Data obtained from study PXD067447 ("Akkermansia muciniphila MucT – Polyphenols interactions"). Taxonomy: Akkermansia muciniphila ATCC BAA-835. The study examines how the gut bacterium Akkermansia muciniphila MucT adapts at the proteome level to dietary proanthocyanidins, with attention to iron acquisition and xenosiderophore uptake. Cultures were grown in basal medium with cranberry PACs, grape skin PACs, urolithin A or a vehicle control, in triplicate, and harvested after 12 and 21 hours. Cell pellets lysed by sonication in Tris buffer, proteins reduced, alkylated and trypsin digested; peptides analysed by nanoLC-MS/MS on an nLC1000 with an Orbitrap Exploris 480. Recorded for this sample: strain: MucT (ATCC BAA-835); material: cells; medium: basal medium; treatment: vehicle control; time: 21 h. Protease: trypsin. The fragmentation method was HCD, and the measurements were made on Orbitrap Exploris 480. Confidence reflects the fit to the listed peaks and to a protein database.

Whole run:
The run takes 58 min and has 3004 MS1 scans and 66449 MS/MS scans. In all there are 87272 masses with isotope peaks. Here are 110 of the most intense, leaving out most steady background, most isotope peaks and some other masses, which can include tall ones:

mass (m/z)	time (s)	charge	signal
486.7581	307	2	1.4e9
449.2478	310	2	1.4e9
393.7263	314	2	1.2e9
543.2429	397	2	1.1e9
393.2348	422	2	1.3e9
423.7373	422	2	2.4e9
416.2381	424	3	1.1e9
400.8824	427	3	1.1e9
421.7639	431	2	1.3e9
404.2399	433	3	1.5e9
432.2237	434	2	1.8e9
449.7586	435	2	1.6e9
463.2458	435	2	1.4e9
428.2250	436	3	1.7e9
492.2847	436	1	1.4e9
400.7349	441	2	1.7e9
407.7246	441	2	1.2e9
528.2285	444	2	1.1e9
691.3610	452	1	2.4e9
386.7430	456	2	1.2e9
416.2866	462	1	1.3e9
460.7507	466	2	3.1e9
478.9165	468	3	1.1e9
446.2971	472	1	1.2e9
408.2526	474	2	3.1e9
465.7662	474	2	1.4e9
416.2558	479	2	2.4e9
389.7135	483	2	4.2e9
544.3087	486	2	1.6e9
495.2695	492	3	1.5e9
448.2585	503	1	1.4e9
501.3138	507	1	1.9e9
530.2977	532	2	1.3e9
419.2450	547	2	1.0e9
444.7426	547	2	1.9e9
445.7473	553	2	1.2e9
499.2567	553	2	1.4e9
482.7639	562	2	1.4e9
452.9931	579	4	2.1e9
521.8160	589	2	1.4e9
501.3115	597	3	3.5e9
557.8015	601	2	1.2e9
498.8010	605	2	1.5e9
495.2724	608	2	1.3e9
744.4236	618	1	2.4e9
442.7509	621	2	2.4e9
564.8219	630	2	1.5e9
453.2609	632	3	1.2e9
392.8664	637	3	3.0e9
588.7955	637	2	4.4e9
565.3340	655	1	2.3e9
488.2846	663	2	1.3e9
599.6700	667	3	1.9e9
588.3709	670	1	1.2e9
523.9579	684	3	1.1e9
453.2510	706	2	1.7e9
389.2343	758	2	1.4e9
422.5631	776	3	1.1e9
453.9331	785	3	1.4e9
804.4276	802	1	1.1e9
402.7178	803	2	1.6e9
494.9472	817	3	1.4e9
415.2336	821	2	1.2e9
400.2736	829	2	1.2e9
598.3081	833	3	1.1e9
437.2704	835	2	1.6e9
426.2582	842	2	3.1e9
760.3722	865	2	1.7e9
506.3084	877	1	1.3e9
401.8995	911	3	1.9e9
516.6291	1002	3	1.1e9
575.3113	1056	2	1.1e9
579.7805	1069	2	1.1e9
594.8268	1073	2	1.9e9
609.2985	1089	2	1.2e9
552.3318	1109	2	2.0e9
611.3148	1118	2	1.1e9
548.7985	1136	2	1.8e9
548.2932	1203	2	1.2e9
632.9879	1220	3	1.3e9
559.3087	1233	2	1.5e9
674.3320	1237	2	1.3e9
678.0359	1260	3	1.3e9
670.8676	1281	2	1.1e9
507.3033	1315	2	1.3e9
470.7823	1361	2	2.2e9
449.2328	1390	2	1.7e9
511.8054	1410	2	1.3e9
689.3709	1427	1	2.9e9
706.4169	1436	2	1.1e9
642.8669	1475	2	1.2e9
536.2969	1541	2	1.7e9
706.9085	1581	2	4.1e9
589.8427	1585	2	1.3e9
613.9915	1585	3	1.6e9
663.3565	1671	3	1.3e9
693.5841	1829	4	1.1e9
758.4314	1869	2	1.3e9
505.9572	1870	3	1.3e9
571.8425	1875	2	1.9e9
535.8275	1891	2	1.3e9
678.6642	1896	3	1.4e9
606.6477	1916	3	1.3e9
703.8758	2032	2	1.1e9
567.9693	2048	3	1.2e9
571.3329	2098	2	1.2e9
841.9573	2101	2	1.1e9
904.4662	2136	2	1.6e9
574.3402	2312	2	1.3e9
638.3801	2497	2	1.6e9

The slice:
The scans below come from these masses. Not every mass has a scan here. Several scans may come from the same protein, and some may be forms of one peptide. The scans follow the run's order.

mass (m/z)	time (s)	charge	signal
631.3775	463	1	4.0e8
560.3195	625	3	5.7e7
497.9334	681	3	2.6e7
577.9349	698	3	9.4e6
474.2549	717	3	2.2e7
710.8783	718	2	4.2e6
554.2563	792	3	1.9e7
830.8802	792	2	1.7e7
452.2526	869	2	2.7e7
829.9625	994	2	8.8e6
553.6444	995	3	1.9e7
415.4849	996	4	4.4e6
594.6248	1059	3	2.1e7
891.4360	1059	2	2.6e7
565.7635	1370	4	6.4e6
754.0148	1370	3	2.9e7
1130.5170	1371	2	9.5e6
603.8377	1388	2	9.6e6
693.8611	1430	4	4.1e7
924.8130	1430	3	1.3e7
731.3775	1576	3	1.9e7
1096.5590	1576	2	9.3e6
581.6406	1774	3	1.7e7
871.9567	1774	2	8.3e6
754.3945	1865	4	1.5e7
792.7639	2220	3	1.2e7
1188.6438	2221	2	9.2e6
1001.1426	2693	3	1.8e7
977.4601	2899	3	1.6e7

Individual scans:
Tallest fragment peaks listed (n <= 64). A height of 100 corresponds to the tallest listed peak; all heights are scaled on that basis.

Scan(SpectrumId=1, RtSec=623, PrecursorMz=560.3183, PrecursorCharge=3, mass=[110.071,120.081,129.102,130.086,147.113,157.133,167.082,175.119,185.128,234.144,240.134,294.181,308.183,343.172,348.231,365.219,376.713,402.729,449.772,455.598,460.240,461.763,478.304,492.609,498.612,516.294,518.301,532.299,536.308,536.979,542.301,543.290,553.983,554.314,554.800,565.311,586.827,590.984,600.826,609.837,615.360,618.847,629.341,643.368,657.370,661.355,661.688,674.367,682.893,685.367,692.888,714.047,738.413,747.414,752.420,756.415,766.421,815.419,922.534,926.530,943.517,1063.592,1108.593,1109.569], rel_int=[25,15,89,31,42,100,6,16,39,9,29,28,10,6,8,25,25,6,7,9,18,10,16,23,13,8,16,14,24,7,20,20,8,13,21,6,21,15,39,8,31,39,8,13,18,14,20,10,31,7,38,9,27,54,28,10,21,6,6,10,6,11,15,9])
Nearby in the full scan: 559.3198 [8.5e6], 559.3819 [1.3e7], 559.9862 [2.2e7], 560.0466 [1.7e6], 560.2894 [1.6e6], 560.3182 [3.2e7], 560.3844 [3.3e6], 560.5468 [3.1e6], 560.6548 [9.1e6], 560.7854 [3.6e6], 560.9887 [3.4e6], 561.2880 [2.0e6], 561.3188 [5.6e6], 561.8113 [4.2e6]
Peak labels: no ion series assigned
What it could be: none found

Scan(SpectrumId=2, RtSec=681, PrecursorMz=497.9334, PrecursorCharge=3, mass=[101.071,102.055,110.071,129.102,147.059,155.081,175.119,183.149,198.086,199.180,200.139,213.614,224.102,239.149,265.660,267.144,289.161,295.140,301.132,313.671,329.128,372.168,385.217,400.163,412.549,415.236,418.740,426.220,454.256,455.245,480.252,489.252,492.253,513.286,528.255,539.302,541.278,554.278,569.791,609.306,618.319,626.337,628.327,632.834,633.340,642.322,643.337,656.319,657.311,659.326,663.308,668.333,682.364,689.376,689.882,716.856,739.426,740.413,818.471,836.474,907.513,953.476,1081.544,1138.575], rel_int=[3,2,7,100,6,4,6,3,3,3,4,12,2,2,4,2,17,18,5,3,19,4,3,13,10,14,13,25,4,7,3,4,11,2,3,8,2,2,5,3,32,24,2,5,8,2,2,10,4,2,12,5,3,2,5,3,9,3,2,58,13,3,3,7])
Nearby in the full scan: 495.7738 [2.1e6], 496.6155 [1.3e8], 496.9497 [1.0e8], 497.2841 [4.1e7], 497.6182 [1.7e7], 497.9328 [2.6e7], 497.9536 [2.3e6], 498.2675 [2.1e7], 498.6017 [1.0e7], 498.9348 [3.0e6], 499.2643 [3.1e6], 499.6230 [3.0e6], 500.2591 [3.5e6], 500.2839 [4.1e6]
Peak labels: a2 101.071 | immonium H 110.071 | internal PG 155.081 | y1 175.119 | internal AK 200.139 | y4++ 213.614 | b3-H2O 239.149 | y3 289.161 | y6++ 313.671 | internal PGC(pam) 329.128 | internal PGC(pam)A 400.163 | y12+++ 412.549 | y8++ 418.740 | y4 426.220 | y9++ 454.256 | y13+++ 455.245 | precursor-NH3+++ 492.253 | y5 539.302 | y10++ 541.278 | y11++ 569.791 | y6-NH3 609.306 | y12++ 618.319 | y6 626.337 | b7 656.319 | y13++ 682.364 | y7 739.426 | y8-H2O 818.471 | y8 836.474 | y9 907.513 | b10 953.476 | y10 1081.544 | y11 1138.575
What it could be:
#1 GAKPGC(pam)APLSIHGGR (fairly confident, 90%)

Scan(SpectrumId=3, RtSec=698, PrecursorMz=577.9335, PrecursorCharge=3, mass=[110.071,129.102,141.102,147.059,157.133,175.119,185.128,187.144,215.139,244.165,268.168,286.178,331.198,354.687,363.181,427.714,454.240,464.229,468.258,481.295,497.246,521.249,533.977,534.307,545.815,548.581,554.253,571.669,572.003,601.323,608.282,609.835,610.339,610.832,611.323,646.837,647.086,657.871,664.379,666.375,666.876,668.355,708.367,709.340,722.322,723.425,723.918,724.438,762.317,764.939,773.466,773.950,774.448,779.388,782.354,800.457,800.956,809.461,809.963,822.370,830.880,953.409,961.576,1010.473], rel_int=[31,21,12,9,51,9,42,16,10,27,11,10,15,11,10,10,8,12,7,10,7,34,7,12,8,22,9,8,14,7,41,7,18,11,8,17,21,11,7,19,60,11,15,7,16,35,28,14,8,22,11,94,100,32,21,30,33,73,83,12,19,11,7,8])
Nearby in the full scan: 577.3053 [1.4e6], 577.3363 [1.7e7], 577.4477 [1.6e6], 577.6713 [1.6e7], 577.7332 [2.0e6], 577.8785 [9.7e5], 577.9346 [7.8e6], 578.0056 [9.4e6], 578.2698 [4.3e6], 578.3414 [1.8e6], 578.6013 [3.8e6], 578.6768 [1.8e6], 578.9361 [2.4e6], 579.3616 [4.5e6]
Peak labels: a2 141.102 | y1 175.119 | y3 363.181 | b4 454.240 | y4 464.229 | y5 521.249 | b10-NH3++ 554.253 | y6 608.282 | b6 664.379 | y7 722.322 | y8-NH3 762.317 | y14++ 782.354 | y15-NH3++ 822.370 | y15++ 830.880 | b9 1010.473
What it could be:
#1 APERPIDC(pam)GNSGTGMR (leaning, 75%)

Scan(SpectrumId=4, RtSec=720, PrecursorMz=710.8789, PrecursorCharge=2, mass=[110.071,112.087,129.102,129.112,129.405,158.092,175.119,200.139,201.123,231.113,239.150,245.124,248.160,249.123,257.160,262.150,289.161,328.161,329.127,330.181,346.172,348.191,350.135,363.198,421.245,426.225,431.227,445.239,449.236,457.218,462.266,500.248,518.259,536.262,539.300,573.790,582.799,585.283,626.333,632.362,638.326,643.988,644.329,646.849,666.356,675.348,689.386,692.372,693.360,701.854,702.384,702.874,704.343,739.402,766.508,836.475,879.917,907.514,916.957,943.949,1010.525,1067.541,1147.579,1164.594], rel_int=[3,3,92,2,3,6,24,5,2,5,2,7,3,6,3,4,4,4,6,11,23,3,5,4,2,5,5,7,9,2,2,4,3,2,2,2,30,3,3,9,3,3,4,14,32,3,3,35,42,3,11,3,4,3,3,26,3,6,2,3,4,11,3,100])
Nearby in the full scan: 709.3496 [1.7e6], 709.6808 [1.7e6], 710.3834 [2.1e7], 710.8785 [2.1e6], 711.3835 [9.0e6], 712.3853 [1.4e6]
Against scan 2, the neutral mass is about 71.04 Da lighter. Recurring here: that scan's y1, y3, y4, y5, y6, y8 and y9. Moved by the same mass, divided by the ion's charge: that scan's b7 to 585.283, y10 to 1010.525, y11 to 1067.541, y12++ to 582.799, y13++ to 646.849.
Peak labels: immonium H 110.071 | immonium R-NH3 112.087 | immonium R 129.112 | y1-NH3 158.092 | y1 175.119 | b3-H2O 239.150 | b3 257.160 | y3 289.161 | internal PGCA 329.127 | y4 426.225 | y5 539.300 | y12-H2O++ 573.790 | y12++ 582.799 | b7 585.283 | y6 626.333 | y13-NH3++ 638.326 | y13++ 646.849 | y8 836.475 | y9 907.514 | y10 1010.525 | y11 1067.541 | y12-NH3 1147.579 | y12 1164.594
What it could be:
#1 GAKPGCAPLSIHGGR (confident, 99%)

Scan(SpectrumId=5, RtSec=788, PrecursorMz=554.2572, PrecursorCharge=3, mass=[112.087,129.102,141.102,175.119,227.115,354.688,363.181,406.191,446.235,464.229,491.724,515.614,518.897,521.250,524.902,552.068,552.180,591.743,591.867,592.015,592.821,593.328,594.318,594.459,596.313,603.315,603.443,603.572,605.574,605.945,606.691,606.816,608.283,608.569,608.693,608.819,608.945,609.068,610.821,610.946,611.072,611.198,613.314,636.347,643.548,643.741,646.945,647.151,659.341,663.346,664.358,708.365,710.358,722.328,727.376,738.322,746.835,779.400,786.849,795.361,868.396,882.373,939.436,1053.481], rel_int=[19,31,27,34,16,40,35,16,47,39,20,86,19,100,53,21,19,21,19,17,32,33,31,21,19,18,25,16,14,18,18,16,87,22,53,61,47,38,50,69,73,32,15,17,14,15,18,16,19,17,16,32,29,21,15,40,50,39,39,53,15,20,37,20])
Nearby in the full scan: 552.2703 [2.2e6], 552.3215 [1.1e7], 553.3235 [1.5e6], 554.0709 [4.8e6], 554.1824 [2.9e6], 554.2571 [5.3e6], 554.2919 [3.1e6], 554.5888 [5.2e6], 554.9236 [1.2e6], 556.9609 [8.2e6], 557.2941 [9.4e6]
Peak labels: immonium R-NH3 112.087 | a2 141.102 | y1 175.119 | y3 363.181 | y4 464.229 | y5 521.250 | y6 608.283 | internal PERPID 708.365 | y7 722.328 | y14-NH3++ 738.322 | y14++ 746.835 | b7 779.400 | y15-NH3++ 786.849 | y15++ 795.361 | b9 939.436 | b10 1053.481
What it could be:
#1 APERPIDCGNSGTGMR (confident, 99%)

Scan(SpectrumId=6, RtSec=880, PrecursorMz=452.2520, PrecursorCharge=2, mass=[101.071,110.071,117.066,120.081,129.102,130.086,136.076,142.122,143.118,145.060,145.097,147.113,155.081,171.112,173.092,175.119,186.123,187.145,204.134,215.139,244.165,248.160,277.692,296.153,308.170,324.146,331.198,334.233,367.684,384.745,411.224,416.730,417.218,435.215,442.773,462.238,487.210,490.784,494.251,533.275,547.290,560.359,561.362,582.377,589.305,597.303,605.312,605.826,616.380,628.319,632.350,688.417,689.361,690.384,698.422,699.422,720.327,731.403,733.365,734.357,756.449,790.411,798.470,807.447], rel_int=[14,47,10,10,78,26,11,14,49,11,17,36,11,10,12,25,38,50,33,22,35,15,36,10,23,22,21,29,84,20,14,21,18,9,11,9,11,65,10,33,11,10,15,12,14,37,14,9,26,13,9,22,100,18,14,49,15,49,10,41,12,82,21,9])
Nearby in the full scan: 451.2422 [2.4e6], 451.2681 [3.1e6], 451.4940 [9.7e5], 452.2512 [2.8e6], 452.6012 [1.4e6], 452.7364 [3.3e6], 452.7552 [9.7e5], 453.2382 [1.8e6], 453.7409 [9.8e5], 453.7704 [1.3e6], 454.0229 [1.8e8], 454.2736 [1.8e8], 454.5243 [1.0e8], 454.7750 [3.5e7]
Peak labels: y1-H2O 129.102 | y1-NH3 130.086 | y1 147.113 | a2 187.145 | b2 215.139 | y2 244.165 | y3 331.198 | y4 462.238 | y5 533.275 | y6 632.350 | y7 689.361 | y8 790.411
What it could be:
#1 ITGVAMSPK (confident, 99%)
Probably mixed in: AVHWYTK (2+), giving b2 171.112 | y2 248.160 | b3 308.170 | y3 411.224 | b4 494.251 | y4 597.303 | y5 734.357

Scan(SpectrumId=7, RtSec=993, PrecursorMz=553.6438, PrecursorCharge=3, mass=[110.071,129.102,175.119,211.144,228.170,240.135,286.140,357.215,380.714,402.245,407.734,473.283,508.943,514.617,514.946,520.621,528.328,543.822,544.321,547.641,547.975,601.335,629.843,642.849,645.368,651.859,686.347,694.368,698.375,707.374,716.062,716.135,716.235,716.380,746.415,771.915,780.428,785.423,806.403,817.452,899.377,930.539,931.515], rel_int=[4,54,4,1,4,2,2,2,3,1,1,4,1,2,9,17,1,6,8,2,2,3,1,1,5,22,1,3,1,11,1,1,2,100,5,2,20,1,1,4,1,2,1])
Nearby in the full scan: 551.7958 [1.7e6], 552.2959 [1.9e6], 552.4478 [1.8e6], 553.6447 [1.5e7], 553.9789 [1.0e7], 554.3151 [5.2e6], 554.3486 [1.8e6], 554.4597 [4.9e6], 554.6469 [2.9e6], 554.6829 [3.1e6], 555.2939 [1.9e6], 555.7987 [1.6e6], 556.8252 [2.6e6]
Peak labels: y1 175.119 | b2-NH3 211.144 | b2 228.170 | b3 357.215 | y3 402.245 | y4 473.283 | y14+++ 520.621 | y10++ 543.822 | y5 544.321 | precursor-H2O+++ 547.641 | precursor-H2O+++ iso1 547.975 | y11++ 601.335 | y12-H2O++ 642.849 | y6 645.368 | y12++ 651.859 | y13-H2O++ 707.374 | y13++ 716.380 | y7 746.415 | y14-NH3++ 771.915 | y14++ 780.428 | y8 817.452 | y9 930.539
What it could be:
#1 VKETDRIATTAANLR (confident, 99%)

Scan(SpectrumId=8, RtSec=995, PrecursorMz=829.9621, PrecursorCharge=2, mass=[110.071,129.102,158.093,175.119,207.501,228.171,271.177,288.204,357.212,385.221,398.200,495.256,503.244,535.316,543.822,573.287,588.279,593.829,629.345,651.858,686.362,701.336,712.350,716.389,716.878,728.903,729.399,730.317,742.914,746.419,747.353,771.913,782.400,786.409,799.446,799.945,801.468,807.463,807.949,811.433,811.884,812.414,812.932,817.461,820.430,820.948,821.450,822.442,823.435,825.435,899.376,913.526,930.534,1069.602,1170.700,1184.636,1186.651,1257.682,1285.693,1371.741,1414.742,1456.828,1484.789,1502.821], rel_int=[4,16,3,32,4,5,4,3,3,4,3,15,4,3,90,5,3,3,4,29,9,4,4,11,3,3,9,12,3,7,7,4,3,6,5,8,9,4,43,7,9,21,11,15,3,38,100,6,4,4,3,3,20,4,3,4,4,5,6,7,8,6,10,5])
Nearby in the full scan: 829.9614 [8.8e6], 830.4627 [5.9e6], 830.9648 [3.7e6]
The same neutral mass as scan 7, at another charge and at about the same time. Shared peaks include scan 7's b3, y1, y7, y8, y9, y10++, y12++ and y13++.
Peak labels: y1-NH3 158.093 | y1 175.119 | b2 228.171 | y2-NH3 271.177 | y2 288.204 | b3 357.212 | y3-NH3 385.221 | y10-NH3++ 535.316 | y10++ 543.822 | b5 573.287 | b11++ 593.829 | b12++ 629.345 | y12++ 651.858 | b13++ 686.362 | b6-NH3 712.350 | y13++ 716.389 | b6 729.399 | b14++ 742.914 | y7 746.419 | y14-NH3++ 771.913 | y8-H2O 799.446 | y8 817.461 | precursor-H2O++ 820.948 | precursor-NH3++ 821.450 | b7-NH3 825.435 | b8 913.526 | y9 930.534 | y10-NH3 1069.602 | y11-NH3 1184.636 | b11 1186.651 | b12 1257.682 | y12-NH3 1285.693 | b13 1371.741 | y13-NH3 1414.742 | b14 1484.789
What it could be:
#1 VKETDRIATTAANLR (confident, 99%)

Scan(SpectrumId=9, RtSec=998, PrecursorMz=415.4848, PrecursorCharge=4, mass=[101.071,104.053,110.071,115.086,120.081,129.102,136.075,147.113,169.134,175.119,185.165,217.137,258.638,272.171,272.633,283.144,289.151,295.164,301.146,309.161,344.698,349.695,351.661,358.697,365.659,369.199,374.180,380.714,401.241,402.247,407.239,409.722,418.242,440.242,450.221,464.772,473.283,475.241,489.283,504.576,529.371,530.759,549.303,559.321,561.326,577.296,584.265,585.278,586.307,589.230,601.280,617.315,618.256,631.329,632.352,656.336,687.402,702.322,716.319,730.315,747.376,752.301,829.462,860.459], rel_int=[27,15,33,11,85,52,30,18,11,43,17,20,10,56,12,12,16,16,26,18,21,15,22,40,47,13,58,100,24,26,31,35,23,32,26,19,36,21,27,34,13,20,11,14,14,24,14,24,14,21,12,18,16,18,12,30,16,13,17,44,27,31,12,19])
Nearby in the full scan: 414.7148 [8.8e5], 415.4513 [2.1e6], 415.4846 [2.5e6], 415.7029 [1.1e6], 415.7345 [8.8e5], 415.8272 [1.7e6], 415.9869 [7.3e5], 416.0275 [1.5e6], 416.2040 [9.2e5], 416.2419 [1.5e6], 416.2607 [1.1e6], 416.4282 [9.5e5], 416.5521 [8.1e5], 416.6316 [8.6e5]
The same neutral mass as scan 7, at another charge and at about the same time. Shared peaks include scan 7's y1, y3 and y4.
Peak labels: y1 175.119 | y13++++ 358.697 | y3 402.247 | b4-H2O 440.242 | y4 473.283 | b10-H2O++ 549.303
What it could be:
#1 VKETDRIATTAANLR (tentative, 60%)
Probably mixed in: KHDHVVLVPTMGALHAGHR (5+), giving y3 369.199 | y5 577.296 | b5 617.315 | b7 829.462

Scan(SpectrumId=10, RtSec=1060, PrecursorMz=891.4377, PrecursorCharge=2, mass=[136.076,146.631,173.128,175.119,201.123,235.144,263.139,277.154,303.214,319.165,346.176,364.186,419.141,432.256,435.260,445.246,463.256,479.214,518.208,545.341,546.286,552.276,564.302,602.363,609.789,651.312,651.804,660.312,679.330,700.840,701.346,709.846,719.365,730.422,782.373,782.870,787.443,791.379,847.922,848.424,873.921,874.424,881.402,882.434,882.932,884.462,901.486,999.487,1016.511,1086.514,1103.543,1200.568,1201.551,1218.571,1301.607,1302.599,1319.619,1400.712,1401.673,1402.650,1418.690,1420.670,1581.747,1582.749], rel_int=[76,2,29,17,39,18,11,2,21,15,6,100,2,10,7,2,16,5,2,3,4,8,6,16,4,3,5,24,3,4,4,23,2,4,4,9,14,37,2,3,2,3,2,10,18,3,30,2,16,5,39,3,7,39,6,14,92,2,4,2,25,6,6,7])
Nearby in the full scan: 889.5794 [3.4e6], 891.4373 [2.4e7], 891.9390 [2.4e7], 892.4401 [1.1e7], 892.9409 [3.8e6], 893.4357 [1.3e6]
Peak labels: immonium Y 136.076 | a2 173.128 | y1 175.119 | b2 201.123 | internal YV-CO 235.144 | internal YV 263.139 | internal LY 277.154 | y2 303.214 | b3-H2O 346.176 | b3 364.186 | internal TDSD 419.141 | y3 432.256 | a4 435.260 | b4-H2O 445.246 | b4 463.256 | internal YVTD 479.214 | y4 545.341 | y10++ 552.276 | b5 564.302 | y5 602.363 | y11++ 609.789 | y12-H2O++ 651.312 | y12-NH3++ 651.804 | y12++ 660.312 | b6 679.330 | y13-H2O++ 700.840 | y13-H2O++ iso1 701.346 | y13++ 709.846 | y6 730.422 | y14-H2O++ 782.373 | y14-NH3++ 782.870 | y7 787.443 | y14++ 791.379 | y15++ 847.922 | y15++ iso1 848.424 | precursor-H2O++ 882.434 | precursor-NH3++ 882.932 | y8-NH3 884.462 | y8 901.486 | y9-NH3 999.487 | y9 1016.511 | y10-NH3 1086.514 | y10 1103.543 | y11-H2O 1200.568 | y11-NH3 1201.551 | y11 1218.571 | y12-H2O 1301.607 | y12-NH3 1302.599 | y12 1319.619 | y13-NH3 1401.673 | y13 1418.690 | y14 1581.747 | y14 iso1 1582.749
What it could be:
#1 SLYVTDSDNGQGLEKR (confident, 99%)

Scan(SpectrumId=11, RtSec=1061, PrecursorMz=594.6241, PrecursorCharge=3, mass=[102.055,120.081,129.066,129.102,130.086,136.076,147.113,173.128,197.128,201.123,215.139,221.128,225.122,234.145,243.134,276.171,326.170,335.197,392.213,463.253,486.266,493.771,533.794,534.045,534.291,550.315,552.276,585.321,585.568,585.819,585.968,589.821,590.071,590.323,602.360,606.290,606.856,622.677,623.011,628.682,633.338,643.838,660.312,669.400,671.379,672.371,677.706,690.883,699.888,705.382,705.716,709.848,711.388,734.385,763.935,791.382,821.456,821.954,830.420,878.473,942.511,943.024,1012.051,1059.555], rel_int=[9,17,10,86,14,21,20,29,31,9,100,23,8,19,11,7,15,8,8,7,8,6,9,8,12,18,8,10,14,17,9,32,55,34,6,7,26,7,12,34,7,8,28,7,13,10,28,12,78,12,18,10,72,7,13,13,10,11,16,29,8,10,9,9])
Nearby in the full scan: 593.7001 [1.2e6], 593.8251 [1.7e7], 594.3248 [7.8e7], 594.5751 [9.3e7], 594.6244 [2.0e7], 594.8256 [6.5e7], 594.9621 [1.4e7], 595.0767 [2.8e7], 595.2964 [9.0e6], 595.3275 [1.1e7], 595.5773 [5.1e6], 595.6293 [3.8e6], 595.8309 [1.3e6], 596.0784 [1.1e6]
The same neutral mass as scan 10, at another charge and at about the same time. Recurring here: scan 10's b2, b4, y5, y10++, y12++, y13++ and y14++.
Peak labels: immonium E 102.055 | immonium Y 136.076 | a2 173.128 | b2 201.123 | b4 463.253 | y10++ 552.276 | y5 602.360 | y12++ 660.312 | y13++ 709.848 | y14++ 791.382
What it could be:
#1 SLYVTDSDNGQGLEKR (fairly confident, 90%)

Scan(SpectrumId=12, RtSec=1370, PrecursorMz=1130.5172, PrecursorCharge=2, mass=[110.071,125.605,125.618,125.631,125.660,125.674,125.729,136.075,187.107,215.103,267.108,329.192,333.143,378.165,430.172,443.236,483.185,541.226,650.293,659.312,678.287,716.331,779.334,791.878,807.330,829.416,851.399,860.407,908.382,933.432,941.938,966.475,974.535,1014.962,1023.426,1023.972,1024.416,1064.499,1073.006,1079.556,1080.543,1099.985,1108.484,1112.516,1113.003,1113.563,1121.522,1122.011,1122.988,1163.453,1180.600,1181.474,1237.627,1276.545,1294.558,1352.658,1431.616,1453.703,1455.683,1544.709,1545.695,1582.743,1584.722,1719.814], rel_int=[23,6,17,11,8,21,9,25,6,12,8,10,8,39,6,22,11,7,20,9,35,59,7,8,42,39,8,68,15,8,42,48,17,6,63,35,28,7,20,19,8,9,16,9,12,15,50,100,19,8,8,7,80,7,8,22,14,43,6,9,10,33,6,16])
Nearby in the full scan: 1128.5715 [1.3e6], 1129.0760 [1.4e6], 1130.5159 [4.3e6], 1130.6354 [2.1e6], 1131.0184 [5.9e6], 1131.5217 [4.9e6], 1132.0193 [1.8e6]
Peak labels: immonium H 110.071 | immonium Y 136.075 | a2 187.107 | b2 215.103 | internal HE 267.108 | y3 329.192 | b3 378.165 | internal YHE 430.172 | y4 443.236 | internal HETD 483.185 | b4 541.226 | a5 650.293 | y6 659.312 | b5 678.287 | y7 716.331 | a6 779.334 | y15++ 791.878 | b6 807.330 | y8 829.416 | y16-H2O++ 851.399 | y16++ 860.407 | b7 908.382 | y17-NH3++ 933.432 | y17++ 941.938 | y9 966.475 | y18-NH3++ 1014.962 | y19-NH3++ 1064.499 | y19++ 1073.006 | y10 1079.556 | precursor-NH3++ 1122.011 | b10-H2O 1163.453 | y11 1180.600 | b10 1181.474 | y12 1237.627 | b11-H2O 1276.545 | b11 1294.558 | y13 1352.658 | b12 1431.616 | y14 1453.703 | b13 1544.709 | y15 1582.743 | y16 1719.814
What it could be:
#1 DVYYHETDGTLHLGSENGPR (confident, 99%)

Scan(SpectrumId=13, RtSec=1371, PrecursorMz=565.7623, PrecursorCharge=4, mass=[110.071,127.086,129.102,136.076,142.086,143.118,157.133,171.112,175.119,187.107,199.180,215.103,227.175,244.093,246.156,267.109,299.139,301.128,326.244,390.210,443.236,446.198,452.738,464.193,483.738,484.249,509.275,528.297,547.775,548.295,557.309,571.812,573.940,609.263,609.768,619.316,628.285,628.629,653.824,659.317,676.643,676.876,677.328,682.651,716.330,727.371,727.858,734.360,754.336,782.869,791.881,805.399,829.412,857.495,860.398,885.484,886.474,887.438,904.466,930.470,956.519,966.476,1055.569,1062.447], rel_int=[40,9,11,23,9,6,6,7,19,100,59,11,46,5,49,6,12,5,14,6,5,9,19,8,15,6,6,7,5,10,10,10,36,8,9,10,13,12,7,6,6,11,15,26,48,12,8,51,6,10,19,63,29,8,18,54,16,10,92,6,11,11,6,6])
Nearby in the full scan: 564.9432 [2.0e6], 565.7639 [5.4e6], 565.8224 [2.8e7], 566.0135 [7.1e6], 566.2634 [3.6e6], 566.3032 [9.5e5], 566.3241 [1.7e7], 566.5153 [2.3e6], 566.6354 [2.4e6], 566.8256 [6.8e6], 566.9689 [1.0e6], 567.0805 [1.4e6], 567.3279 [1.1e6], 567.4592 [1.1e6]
The same neutral mass as scan 12, at another charge and at about the same time. Recurring here: scan 12's b2, y4, y6, y7, y8, y9, y15++ and y16++.
Peak labels: immonium H 110.071 | immonium Y 136.076 | y1 175.119 | a2 187.107 | b2 215.103 | y4 443.236 | internal YYH 464.193 | y9++ 483.738 | y16+++ 573.940 | y12++ 619.316 | y17+++ 628.285 | y6 659.317 | y18+++ 682.651 | y7 716.330 | y15-H2O++ 782.869 | y15++ 791.881 | y8 829.412 | y16++ 860.398 | y9 966.476
What it could be:
#1 DVYYHETDGTLHLGSENGPR (confident, 99%)

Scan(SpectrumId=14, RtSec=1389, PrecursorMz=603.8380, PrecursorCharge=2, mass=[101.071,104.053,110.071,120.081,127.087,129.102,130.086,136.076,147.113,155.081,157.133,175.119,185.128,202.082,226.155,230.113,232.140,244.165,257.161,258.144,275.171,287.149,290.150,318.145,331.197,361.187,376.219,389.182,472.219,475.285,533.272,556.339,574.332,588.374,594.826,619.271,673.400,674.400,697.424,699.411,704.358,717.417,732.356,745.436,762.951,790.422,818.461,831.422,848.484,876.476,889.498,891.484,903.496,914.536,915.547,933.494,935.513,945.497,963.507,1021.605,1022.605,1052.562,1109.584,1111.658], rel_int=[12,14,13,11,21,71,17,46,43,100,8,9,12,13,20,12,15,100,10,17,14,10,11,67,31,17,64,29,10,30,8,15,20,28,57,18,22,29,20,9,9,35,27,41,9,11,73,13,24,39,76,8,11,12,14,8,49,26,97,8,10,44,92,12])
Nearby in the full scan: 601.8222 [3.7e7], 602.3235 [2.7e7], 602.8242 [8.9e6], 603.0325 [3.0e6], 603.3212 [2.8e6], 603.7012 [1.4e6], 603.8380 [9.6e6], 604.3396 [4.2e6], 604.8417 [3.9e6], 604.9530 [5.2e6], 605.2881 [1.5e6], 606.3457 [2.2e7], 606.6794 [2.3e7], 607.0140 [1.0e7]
Against scan 6, this peptide measures about 303.17 Da heavier. The peaks in common include that scan's y1, y2, y3 and y5.
Peak labels: immonium M 104.053 | immonium F 120.081 | y1-H2O 129.102 | y1-NH3 130.086 | y1 147.113 | y2-H2O 226.155 | y2 244.165 | internal TGV 258.144 | b2-NH3 287.149 | y3 331.197 | internal VAMS 389.182 | y5 533.272 | precursor-H2O++ 594.826 | b6 674.400 | b7 745.436 | a8 848.484 | b8 876.476 | y9 903.496 | a9 935.513 | b9-H2O 945.497 | b9 963.507
What it could be:
#1 FRITGVAMSPK (confident, 99%)
Probably mixed in: ALVKGEVPVGAIVVKDGR (3+), giving y1 175.119 | b2 185.128 | y2 232.140 | y5 574.332 | y6 673.400 | b7 697.424 | y9 914.536 | b11 1021.605

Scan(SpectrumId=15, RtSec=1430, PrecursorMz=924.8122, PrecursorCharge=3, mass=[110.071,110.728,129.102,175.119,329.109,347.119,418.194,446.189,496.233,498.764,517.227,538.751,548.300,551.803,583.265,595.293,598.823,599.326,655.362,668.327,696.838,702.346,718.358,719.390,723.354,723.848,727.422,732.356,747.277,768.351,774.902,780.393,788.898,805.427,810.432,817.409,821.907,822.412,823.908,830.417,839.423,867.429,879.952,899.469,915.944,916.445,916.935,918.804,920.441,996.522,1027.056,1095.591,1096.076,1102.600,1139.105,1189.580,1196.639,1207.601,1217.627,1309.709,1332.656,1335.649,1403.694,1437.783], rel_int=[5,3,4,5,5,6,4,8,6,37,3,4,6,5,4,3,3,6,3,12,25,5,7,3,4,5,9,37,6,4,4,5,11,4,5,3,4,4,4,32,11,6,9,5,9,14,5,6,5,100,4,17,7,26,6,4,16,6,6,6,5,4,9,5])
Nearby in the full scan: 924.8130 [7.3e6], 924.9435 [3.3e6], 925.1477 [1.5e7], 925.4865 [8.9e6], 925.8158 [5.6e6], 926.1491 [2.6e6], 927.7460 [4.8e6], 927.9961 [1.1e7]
Peak labels: immonium H 110.071 | y1 175.119 | b4 496.233 | y9++ 498.764 | b10-H2O++ 538.751 | y10++ 548.300 | b5 583.265 | b11-H2O++ 595.293 | y11++ 598.823 | y5 599.326 | y12++ 655.362 | b12++ 668.327 | b13++ 696.838 | y14++ 719.390 | b14-H2O++ 723.354 | b14-NH3++ 723.848 | y6 727.422 | b14++ 732.356 | b15++ 788.898 | y23+++ 805.427 | b16-H2O++ 830.417 | b16++ 839.423 | b17-H2O++ 879.952 | y8 899.469 | precursor-H2O+++ 918.804 | b8 920.441 | y9 996.522 | y20++ 1027.056 | y10 1095.591 | y22++ 1139.105 | b11-H2O 1189.580 | y11 1196.639 | b12 1335.649 | y14 1437.783
What it could be:
#1 MNLHSHSISSLQGALTVPGDKSISHR (confident, 99%)

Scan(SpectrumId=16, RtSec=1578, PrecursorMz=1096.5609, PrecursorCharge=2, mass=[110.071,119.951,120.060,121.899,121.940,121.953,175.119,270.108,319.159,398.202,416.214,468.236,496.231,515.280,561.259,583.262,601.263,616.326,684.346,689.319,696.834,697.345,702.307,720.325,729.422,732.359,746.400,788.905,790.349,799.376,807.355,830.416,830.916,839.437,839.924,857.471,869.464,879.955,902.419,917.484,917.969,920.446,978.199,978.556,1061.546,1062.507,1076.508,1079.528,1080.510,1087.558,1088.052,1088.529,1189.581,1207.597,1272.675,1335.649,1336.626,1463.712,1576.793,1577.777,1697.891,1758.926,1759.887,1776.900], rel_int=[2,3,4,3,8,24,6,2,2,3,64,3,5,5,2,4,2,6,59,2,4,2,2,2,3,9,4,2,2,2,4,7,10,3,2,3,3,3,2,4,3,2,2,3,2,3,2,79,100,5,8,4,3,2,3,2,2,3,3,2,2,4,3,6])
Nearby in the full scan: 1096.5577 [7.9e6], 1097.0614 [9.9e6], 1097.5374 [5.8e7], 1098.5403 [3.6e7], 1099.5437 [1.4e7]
Relative to scan 15, this peptide measures about 580.31 Da lighter. The peaks in common include that scan's b4, b5, b8, b12, b13++, b14++, b15++ and b16++. Moved by the same mass: scan 15's y8 to 319.159 (y3 here), y9 to 416.214 (y4 here), y10 to 515.280 (y5 here), y11 to 616.326 (y6 here), y14 to 857.471 (y9 here).
Peak labels: immonium H 110.071 | internal PGD 270.108 | y3 319.159 | y4-H2O 398.202 | y4 416.214 | a4 468.236 | b4 496.231 | y5 515.280 | b5 583.262 | y6 616.326 | b13++ 696.834 | b6-H2O 702.307 | b6 720.325 | y7 729.422 | b14++ 732.359 | b15++ 788.905 | b7 807.355 | b16-H2O++ 830.416 | b16-NH3++ 830.916 | b16++ 839.437 | y9 857.471 | b17-H2O++ 879.955 | b8-H2O 902.419 | y18++ 917.484 | b8 920.446 | b10-H2O 1076.508 | precursor-H2O++ 1087.558 | precursor-NH3++ 1088.052 | b11-H2O 1189.581 | b11 1207.597 | y13 1272.675 | b12 1335.649 | b14 1463.712 | b15 1576.793 | b17-H2O 1758.926 | b17-NH3 1759.887 | b17 1776.900
What it could be:
#1 MNLHSHSISSLQGALTVPGDK (confident, 99%)

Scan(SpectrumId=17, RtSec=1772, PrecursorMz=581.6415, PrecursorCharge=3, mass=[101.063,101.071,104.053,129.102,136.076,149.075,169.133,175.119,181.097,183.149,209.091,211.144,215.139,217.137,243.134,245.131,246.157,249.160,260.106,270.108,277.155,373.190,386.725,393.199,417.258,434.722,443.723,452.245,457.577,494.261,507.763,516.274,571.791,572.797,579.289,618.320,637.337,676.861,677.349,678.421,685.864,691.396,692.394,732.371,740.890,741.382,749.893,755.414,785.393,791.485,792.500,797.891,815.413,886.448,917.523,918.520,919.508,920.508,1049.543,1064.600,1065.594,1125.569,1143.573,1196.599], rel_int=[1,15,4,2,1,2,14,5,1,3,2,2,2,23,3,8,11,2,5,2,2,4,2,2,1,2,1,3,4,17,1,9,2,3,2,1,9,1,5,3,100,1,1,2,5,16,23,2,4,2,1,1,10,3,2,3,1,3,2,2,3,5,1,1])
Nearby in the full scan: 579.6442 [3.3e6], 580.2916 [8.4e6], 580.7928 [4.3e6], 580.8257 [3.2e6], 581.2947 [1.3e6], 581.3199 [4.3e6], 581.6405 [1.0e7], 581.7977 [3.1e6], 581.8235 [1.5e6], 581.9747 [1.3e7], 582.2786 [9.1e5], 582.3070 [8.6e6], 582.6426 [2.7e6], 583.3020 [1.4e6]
Peak labels: immonium Q 101.071 | immonium M 104.053 | y1 175.119 | internal PL-CO 183.149 | internal PL 211.144 | internal LE-CO 215.139 | a2 217.137 | internal LE 243.134 | b2 245.131 | y2 246.157 | internal MQ 260.106 | b3 373.190 | y7++ 386.725 | y8++ 452.245 | y12+++ 457.577 | y9-NH3++ 507.763 | y9++ 516.274 | y10-H2O++ 571.791 | y11++ 637.337 | y12-H2O++ 676.861 | y12-NH3++ 677.349 | y12++ 685.864 | y13-H2O++ 740.890 | y13-NH3++ 741.382 | y13++ 749.893 | y7-NH3 755.414 | y14++ 815.413 | y8-NH3 886.448
What it could be:
#1 IMQPLEQMGARIEAR (confident, 99%)

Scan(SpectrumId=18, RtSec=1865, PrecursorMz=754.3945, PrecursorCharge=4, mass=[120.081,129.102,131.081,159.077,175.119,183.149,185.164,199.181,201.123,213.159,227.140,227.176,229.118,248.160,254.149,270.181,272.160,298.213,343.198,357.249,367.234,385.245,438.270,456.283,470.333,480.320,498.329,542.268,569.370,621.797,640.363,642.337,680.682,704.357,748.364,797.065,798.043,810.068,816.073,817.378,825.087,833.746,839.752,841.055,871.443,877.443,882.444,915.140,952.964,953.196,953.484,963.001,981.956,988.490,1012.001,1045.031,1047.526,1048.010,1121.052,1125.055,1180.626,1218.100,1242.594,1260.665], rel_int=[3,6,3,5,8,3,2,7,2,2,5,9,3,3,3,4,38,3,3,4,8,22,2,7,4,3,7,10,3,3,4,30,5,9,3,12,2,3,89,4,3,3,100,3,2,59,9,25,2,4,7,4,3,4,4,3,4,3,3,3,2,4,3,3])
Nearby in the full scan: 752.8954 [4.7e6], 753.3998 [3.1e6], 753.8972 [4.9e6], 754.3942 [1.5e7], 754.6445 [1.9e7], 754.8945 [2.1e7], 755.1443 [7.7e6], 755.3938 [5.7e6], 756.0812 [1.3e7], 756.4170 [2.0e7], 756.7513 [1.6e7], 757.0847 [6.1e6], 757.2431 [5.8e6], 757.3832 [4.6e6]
Peak labels: immonium F 120.081 | a2 131.081 | b2 159.077 | y1 175.119 | internal IL-CO 199.181 | internal TV 201.123 | internal IL 227.176 | b3-H2O 254.149 | b3 272.160 | internal AIL 298.213 | a4 357.249 | b4-H2O 367.234 | b4 385.245 | a5 470.333 | b5-H2O 480.320 | b5 498.329 | y4 542.268 | b6 569.370 | y17+++ 642.337 | y18+++ 680.682 | y19+++ 704.357 | y21+++ 797.065 | y22+++ 816.073 | y23+++ 839.752 | y24+++ 877.443 | y25+++ 915.140 | y17++ 963.001 | y18-NH3++ 1012.001 | y19-NH3++ 1047.526 | y20-NH3++ 1121.052
What it could be:
#1 SAILLAGMFADGTTTVRQPAVTRDHTER (fairly confident, 90%)

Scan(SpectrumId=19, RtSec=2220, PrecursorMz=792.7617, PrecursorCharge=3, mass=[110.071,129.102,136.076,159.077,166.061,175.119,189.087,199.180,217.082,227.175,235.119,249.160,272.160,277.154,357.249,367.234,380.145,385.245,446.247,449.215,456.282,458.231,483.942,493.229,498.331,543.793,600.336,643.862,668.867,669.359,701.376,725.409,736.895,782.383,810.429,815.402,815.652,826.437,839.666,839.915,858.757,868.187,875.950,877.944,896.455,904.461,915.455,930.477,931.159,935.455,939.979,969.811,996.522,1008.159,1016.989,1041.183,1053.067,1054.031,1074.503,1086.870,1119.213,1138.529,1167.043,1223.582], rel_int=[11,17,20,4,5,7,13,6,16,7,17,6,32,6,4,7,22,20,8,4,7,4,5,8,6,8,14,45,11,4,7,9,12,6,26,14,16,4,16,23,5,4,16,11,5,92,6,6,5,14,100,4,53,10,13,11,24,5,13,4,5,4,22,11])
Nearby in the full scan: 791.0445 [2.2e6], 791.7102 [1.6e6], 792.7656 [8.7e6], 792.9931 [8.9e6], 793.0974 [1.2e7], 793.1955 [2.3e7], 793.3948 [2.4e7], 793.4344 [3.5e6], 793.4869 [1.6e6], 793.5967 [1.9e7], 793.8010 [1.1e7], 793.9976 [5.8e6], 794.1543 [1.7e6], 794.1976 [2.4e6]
Compared with scan 18, this peptide measures about 638.29 Da lighter. Recurring here: that scan's b2, b3, b4, b5 and y1. Shifted by that mass, divided by the ion's charge: that scan's y17++ to 643.862 (y12++ here).
Peak labels: b2 159.077 | y1 175.119 | internal IL-CO 199.180 | internal IL 227.175 | b3 272.160 | a4 357.249 | b4-H2O 367.234 | b4 385.245 | b5 498.331 | y12++ 643.862 | y13++ 701.376 | y14++ 736.895 | y15++ 810.429 | y16++ 875.950 | y17++ 904.461 | y18++ 939.979 | y19++ 996.522 | y20++ 1053.067
What it could be:
#1 SAILLAGMFADGTTTVRQPAVTR (confident, 99%)

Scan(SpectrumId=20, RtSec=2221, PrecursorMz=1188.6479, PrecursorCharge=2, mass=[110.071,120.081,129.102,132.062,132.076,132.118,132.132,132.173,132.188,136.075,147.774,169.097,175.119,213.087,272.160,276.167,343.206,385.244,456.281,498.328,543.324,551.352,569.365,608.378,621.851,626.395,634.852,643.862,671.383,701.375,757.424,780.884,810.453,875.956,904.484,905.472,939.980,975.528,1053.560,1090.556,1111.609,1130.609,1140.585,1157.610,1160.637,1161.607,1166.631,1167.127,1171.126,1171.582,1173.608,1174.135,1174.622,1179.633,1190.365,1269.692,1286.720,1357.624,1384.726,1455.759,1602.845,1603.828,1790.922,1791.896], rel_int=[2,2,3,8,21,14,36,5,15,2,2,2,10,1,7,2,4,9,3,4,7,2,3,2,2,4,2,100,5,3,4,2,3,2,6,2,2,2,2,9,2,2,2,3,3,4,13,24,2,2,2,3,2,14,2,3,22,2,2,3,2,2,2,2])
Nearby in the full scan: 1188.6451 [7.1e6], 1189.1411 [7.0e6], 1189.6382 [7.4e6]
Same neutral mass as scan 19, in a different charge state and at about the same time. The peaks in common include that scan's b3, b4, b5, y1, y12++, y13++, y16++ and y18++.
Peak labels: immonium F 120.081 | internal PA 169.097 | y1 175.119 | b3 272.160 | y2 276.167 | b4 385.244 | b5 498.328 | y5 543.324 | b6-H2O 551.352 | b6 569.365 | b7-H2O 608.378 | y12-H2O++ 634.852 | y12++ 643.862 | y6 671.383 | y13++ 701.375 | b8 757.424 | y7-NH3 810.453 | y16++ 875.956 | y18++ 939.980 | b10 975.528 | b11 1090.556 | precursor-H2O++ 1179.633 | y12-NH3 1269.692 | y12 1286.720 | y13-NH3 1384.726 | y14-NH3 1455.759
What it could be:
#1 SAILLAGMFADGTTTVRQPAVTR (fairly confident, 90%)

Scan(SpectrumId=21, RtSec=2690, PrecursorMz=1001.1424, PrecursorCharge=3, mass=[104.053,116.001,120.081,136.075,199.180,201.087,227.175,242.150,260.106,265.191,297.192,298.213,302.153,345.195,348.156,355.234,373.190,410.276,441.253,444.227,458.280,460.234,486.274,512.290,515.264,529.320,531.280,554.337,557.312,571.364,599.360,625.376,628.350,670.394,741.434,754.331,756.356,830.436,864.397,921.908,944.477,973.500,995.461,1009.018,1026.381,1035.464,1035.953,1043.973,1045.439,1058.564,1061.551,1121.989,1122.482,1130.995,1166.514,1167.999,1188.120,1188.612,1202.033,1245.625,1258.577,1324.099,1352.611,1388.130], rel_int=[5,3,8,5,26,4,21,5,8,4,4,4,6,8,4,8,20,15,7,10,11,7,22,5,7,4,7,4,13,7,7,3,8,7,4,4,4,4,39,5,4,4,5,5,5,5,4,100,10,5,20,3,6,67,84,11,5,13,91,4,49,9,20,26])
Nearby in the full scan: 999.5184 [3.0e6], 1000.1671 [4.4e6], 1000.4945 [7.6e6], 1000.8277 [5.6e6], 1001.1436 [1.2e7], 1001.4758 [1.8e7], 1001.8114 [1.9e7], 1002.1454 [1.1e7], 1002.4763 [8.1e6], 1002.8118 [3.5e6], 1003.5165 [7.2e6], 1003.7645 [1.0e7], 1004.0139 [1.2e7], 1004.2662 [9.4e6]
Peak labels: immonium M 104.053 | immonium F 120.081 | a2 199.180 | b2 227.175 | internal LAG 242.150 | internal AGM 260.106 | b3 298.213 | internal GML 302.153 | b4 355.234 | internal LAGM 373.190 | a5 458.280 | y4 460.234 | b5 486.274 | y10++ 531.280 | a6 571.364 | b6 599.360 | b7 670.394 | b8 741.434 | y14++ 756.356 | y16++ 864.397 | y17++ 921.908 | y9-NH3 973.500 | y19-NH3++ 1035.464 | y19++ 1043.973 | y10 1061.551 | y20-H2O++ 1121.989 | y20-NH3++ 1122.482 | y20++ 1130.995 | y21++ 1166.514 | y22++ 1202.033 | y23++ 1258.577 | y24++ 1324.099 | y25++ 1352.611 | y26++ 1388.130
What it could be:
#1 LLAGMLAAC(pam)PFDSEMFGDASLSSRPMGR (fairly confident, 90%)

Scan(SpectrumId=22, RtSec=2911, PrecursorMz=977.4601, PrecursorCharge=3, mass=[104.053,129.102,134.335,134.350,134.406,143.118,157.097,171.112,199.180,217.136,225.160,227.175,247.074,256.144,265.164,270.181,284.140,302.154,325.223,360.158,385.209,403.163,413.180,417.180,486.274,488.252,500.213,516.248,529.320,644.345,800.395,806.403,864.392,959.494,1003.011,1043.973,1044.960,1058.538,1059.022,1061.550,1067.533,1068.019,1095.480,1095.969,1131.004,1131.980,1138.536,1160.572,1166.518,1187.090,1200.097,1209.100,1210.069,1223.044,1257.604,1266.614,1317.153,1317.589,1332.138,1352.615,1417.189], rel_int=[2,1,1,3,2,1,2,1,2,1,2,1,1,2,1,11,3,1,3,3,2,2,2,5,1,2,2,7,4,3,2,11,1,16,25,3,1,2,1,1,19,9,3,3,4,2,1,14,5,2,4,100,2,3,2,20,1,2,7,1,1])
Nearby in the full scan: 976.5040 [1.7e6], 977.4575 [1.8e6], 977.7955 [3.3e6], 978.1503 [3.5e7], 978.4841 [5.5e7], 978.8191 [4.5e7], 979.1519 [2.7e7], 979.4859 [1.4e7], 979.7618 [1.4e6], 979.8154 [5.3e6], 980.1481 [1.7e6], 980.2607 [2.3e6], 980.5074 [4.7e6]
Relative to scan 21, the neutral mass is about 71.05 Da lighter. Shared peaks include scan 21's b2, b5, y10, y16++ and y19++. Moved by the same mass, divided by the ion's charge: that scan's y20++ to 1095.480, y21++ to 1131.004, y22++ to 1166.518, y23++ to 1223.044, y26++ to 1352.615.
Peak labels: immonium M 104.053 | a2 199.180 | b2 227.175 | b5 486.274 | y16++ 864.392 | y19++ 1043.973 | y10 1061.550 | y20++ 1095.480 | y21++ 1131.004 | y22++ 1166.518 | y23++ 1223.044 | y26++ 1352.615
What it could be:
#1 LLAGMLAACPFDSEMFGDASLSSRPMGR (fairly confident, 90%)
Probably mixed in: VGLMDPWESPYYIILNANPDDRTPR (3+), giving b2 157.097 | b3 270.181 | b5 516.248 | y4 529.320 | y5 644.345

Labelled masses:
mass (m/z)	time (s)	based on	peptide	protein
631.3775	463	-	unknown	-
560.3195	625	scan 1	unknown	-
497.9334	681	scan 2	GAKPGC(pam)APLSIHGGR	aroA
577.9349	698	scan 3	APERPIDC(pam)GNSGTGMR (uncertain)	aroA, if the peptide is right
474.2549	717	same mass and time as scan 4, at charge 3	GAKPGCAPLSIHGGR	aroA
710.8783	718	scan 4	GAKPGCAPLSIHGGR	aroA
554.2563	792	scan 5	APERPIDCGNSGTGMR	aroA
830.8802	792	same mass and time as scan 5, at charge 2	APERPIDCGNSGTGMR	aroA
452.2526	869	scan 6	ITGVAMSPK	aroA
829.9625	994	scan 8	VKETDRIATTAANLR	aroA
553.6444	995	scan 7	VKETDRIATTAANLR	aroA
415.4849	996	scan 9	VKETDRIATTAANLR (uncertain)	aroA, if the peptide is right
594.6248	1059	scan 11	SLYVTDSDNGQGLEKR	Ig protease IdeS domain-containing protein (B2UPK6)
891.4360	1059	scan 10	SLYVTDSDNGQGLEKR	Ig protease IdeS domain-containing protein (B2UPK6)
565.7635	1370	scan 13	DVYYHETDGTLHLGSENGPR	Ig protease IdeS domain-containing protein (B2UPK6)
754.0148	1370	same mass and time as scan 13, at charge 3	DVYYHETDGTLHLGSENGPR	Ig protease IdeS domain-containing protein (B2UPK6)
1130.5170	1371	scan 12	DVYYHETDGTLHLGSENGPR	Ig protease IdeS domain-containing protein (B2UPK6)
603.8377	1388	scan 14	FRITGVAMSPK	aroA
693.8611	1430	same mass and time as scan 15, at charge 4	MNLHSHSISSLQGALTVPGDKSISHR	aroA
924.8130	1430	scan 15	MNLHSHSISSLQGALTVPGDKSISHR	aroA
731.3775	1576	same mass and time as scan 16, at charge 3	MNLHSHSISSLQGALTVPGDK	aroA
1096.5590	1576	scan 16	MNLHSHSISSLQGALTVPGDK	aroA
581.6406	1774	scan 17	IMQPLEQMGARIEAR	aroA
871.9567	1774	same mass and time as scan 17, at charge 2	IMQPLEQMGARIEAR	aroA
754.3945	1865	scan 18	SAILLAGMFADGTTTVRQPAVTRDHTER	aroA
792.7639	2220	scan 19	SAILLAGMFADGTTTVRQPAVTR	aroA
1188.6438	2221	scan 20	SAILLAGMFADGTTTVRQPAVTR	aroA
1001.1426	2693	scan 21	LLAGMLAAC(pam)PFDSEMFGDASLSSRPMGR	aroA
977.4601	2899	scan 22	LLAGMLAACPFDSEMFGDASLSSRPMGR	aroA

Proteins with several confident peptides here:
- Scans 2, 4, 5, 6, 7, 8, 14, 15, 16, 17, 18, 19, 20, 21 and 22: 11 peptides of 3-phosphoshikimate 1-carboxyvinyltransferase (aroA, B2UN97). These scans cover residues 1-26, 77-161, 178-205 and 349-363 of its 435 residues. Scans 3 and 9 may belong here too.
- Scans 10, 11, 12 and 13: 2 peptides of Ig protease IdeS domain-containing protein (Amuc_0646, B2UPK6). These scans cover residues 211-246 of its 285 residues.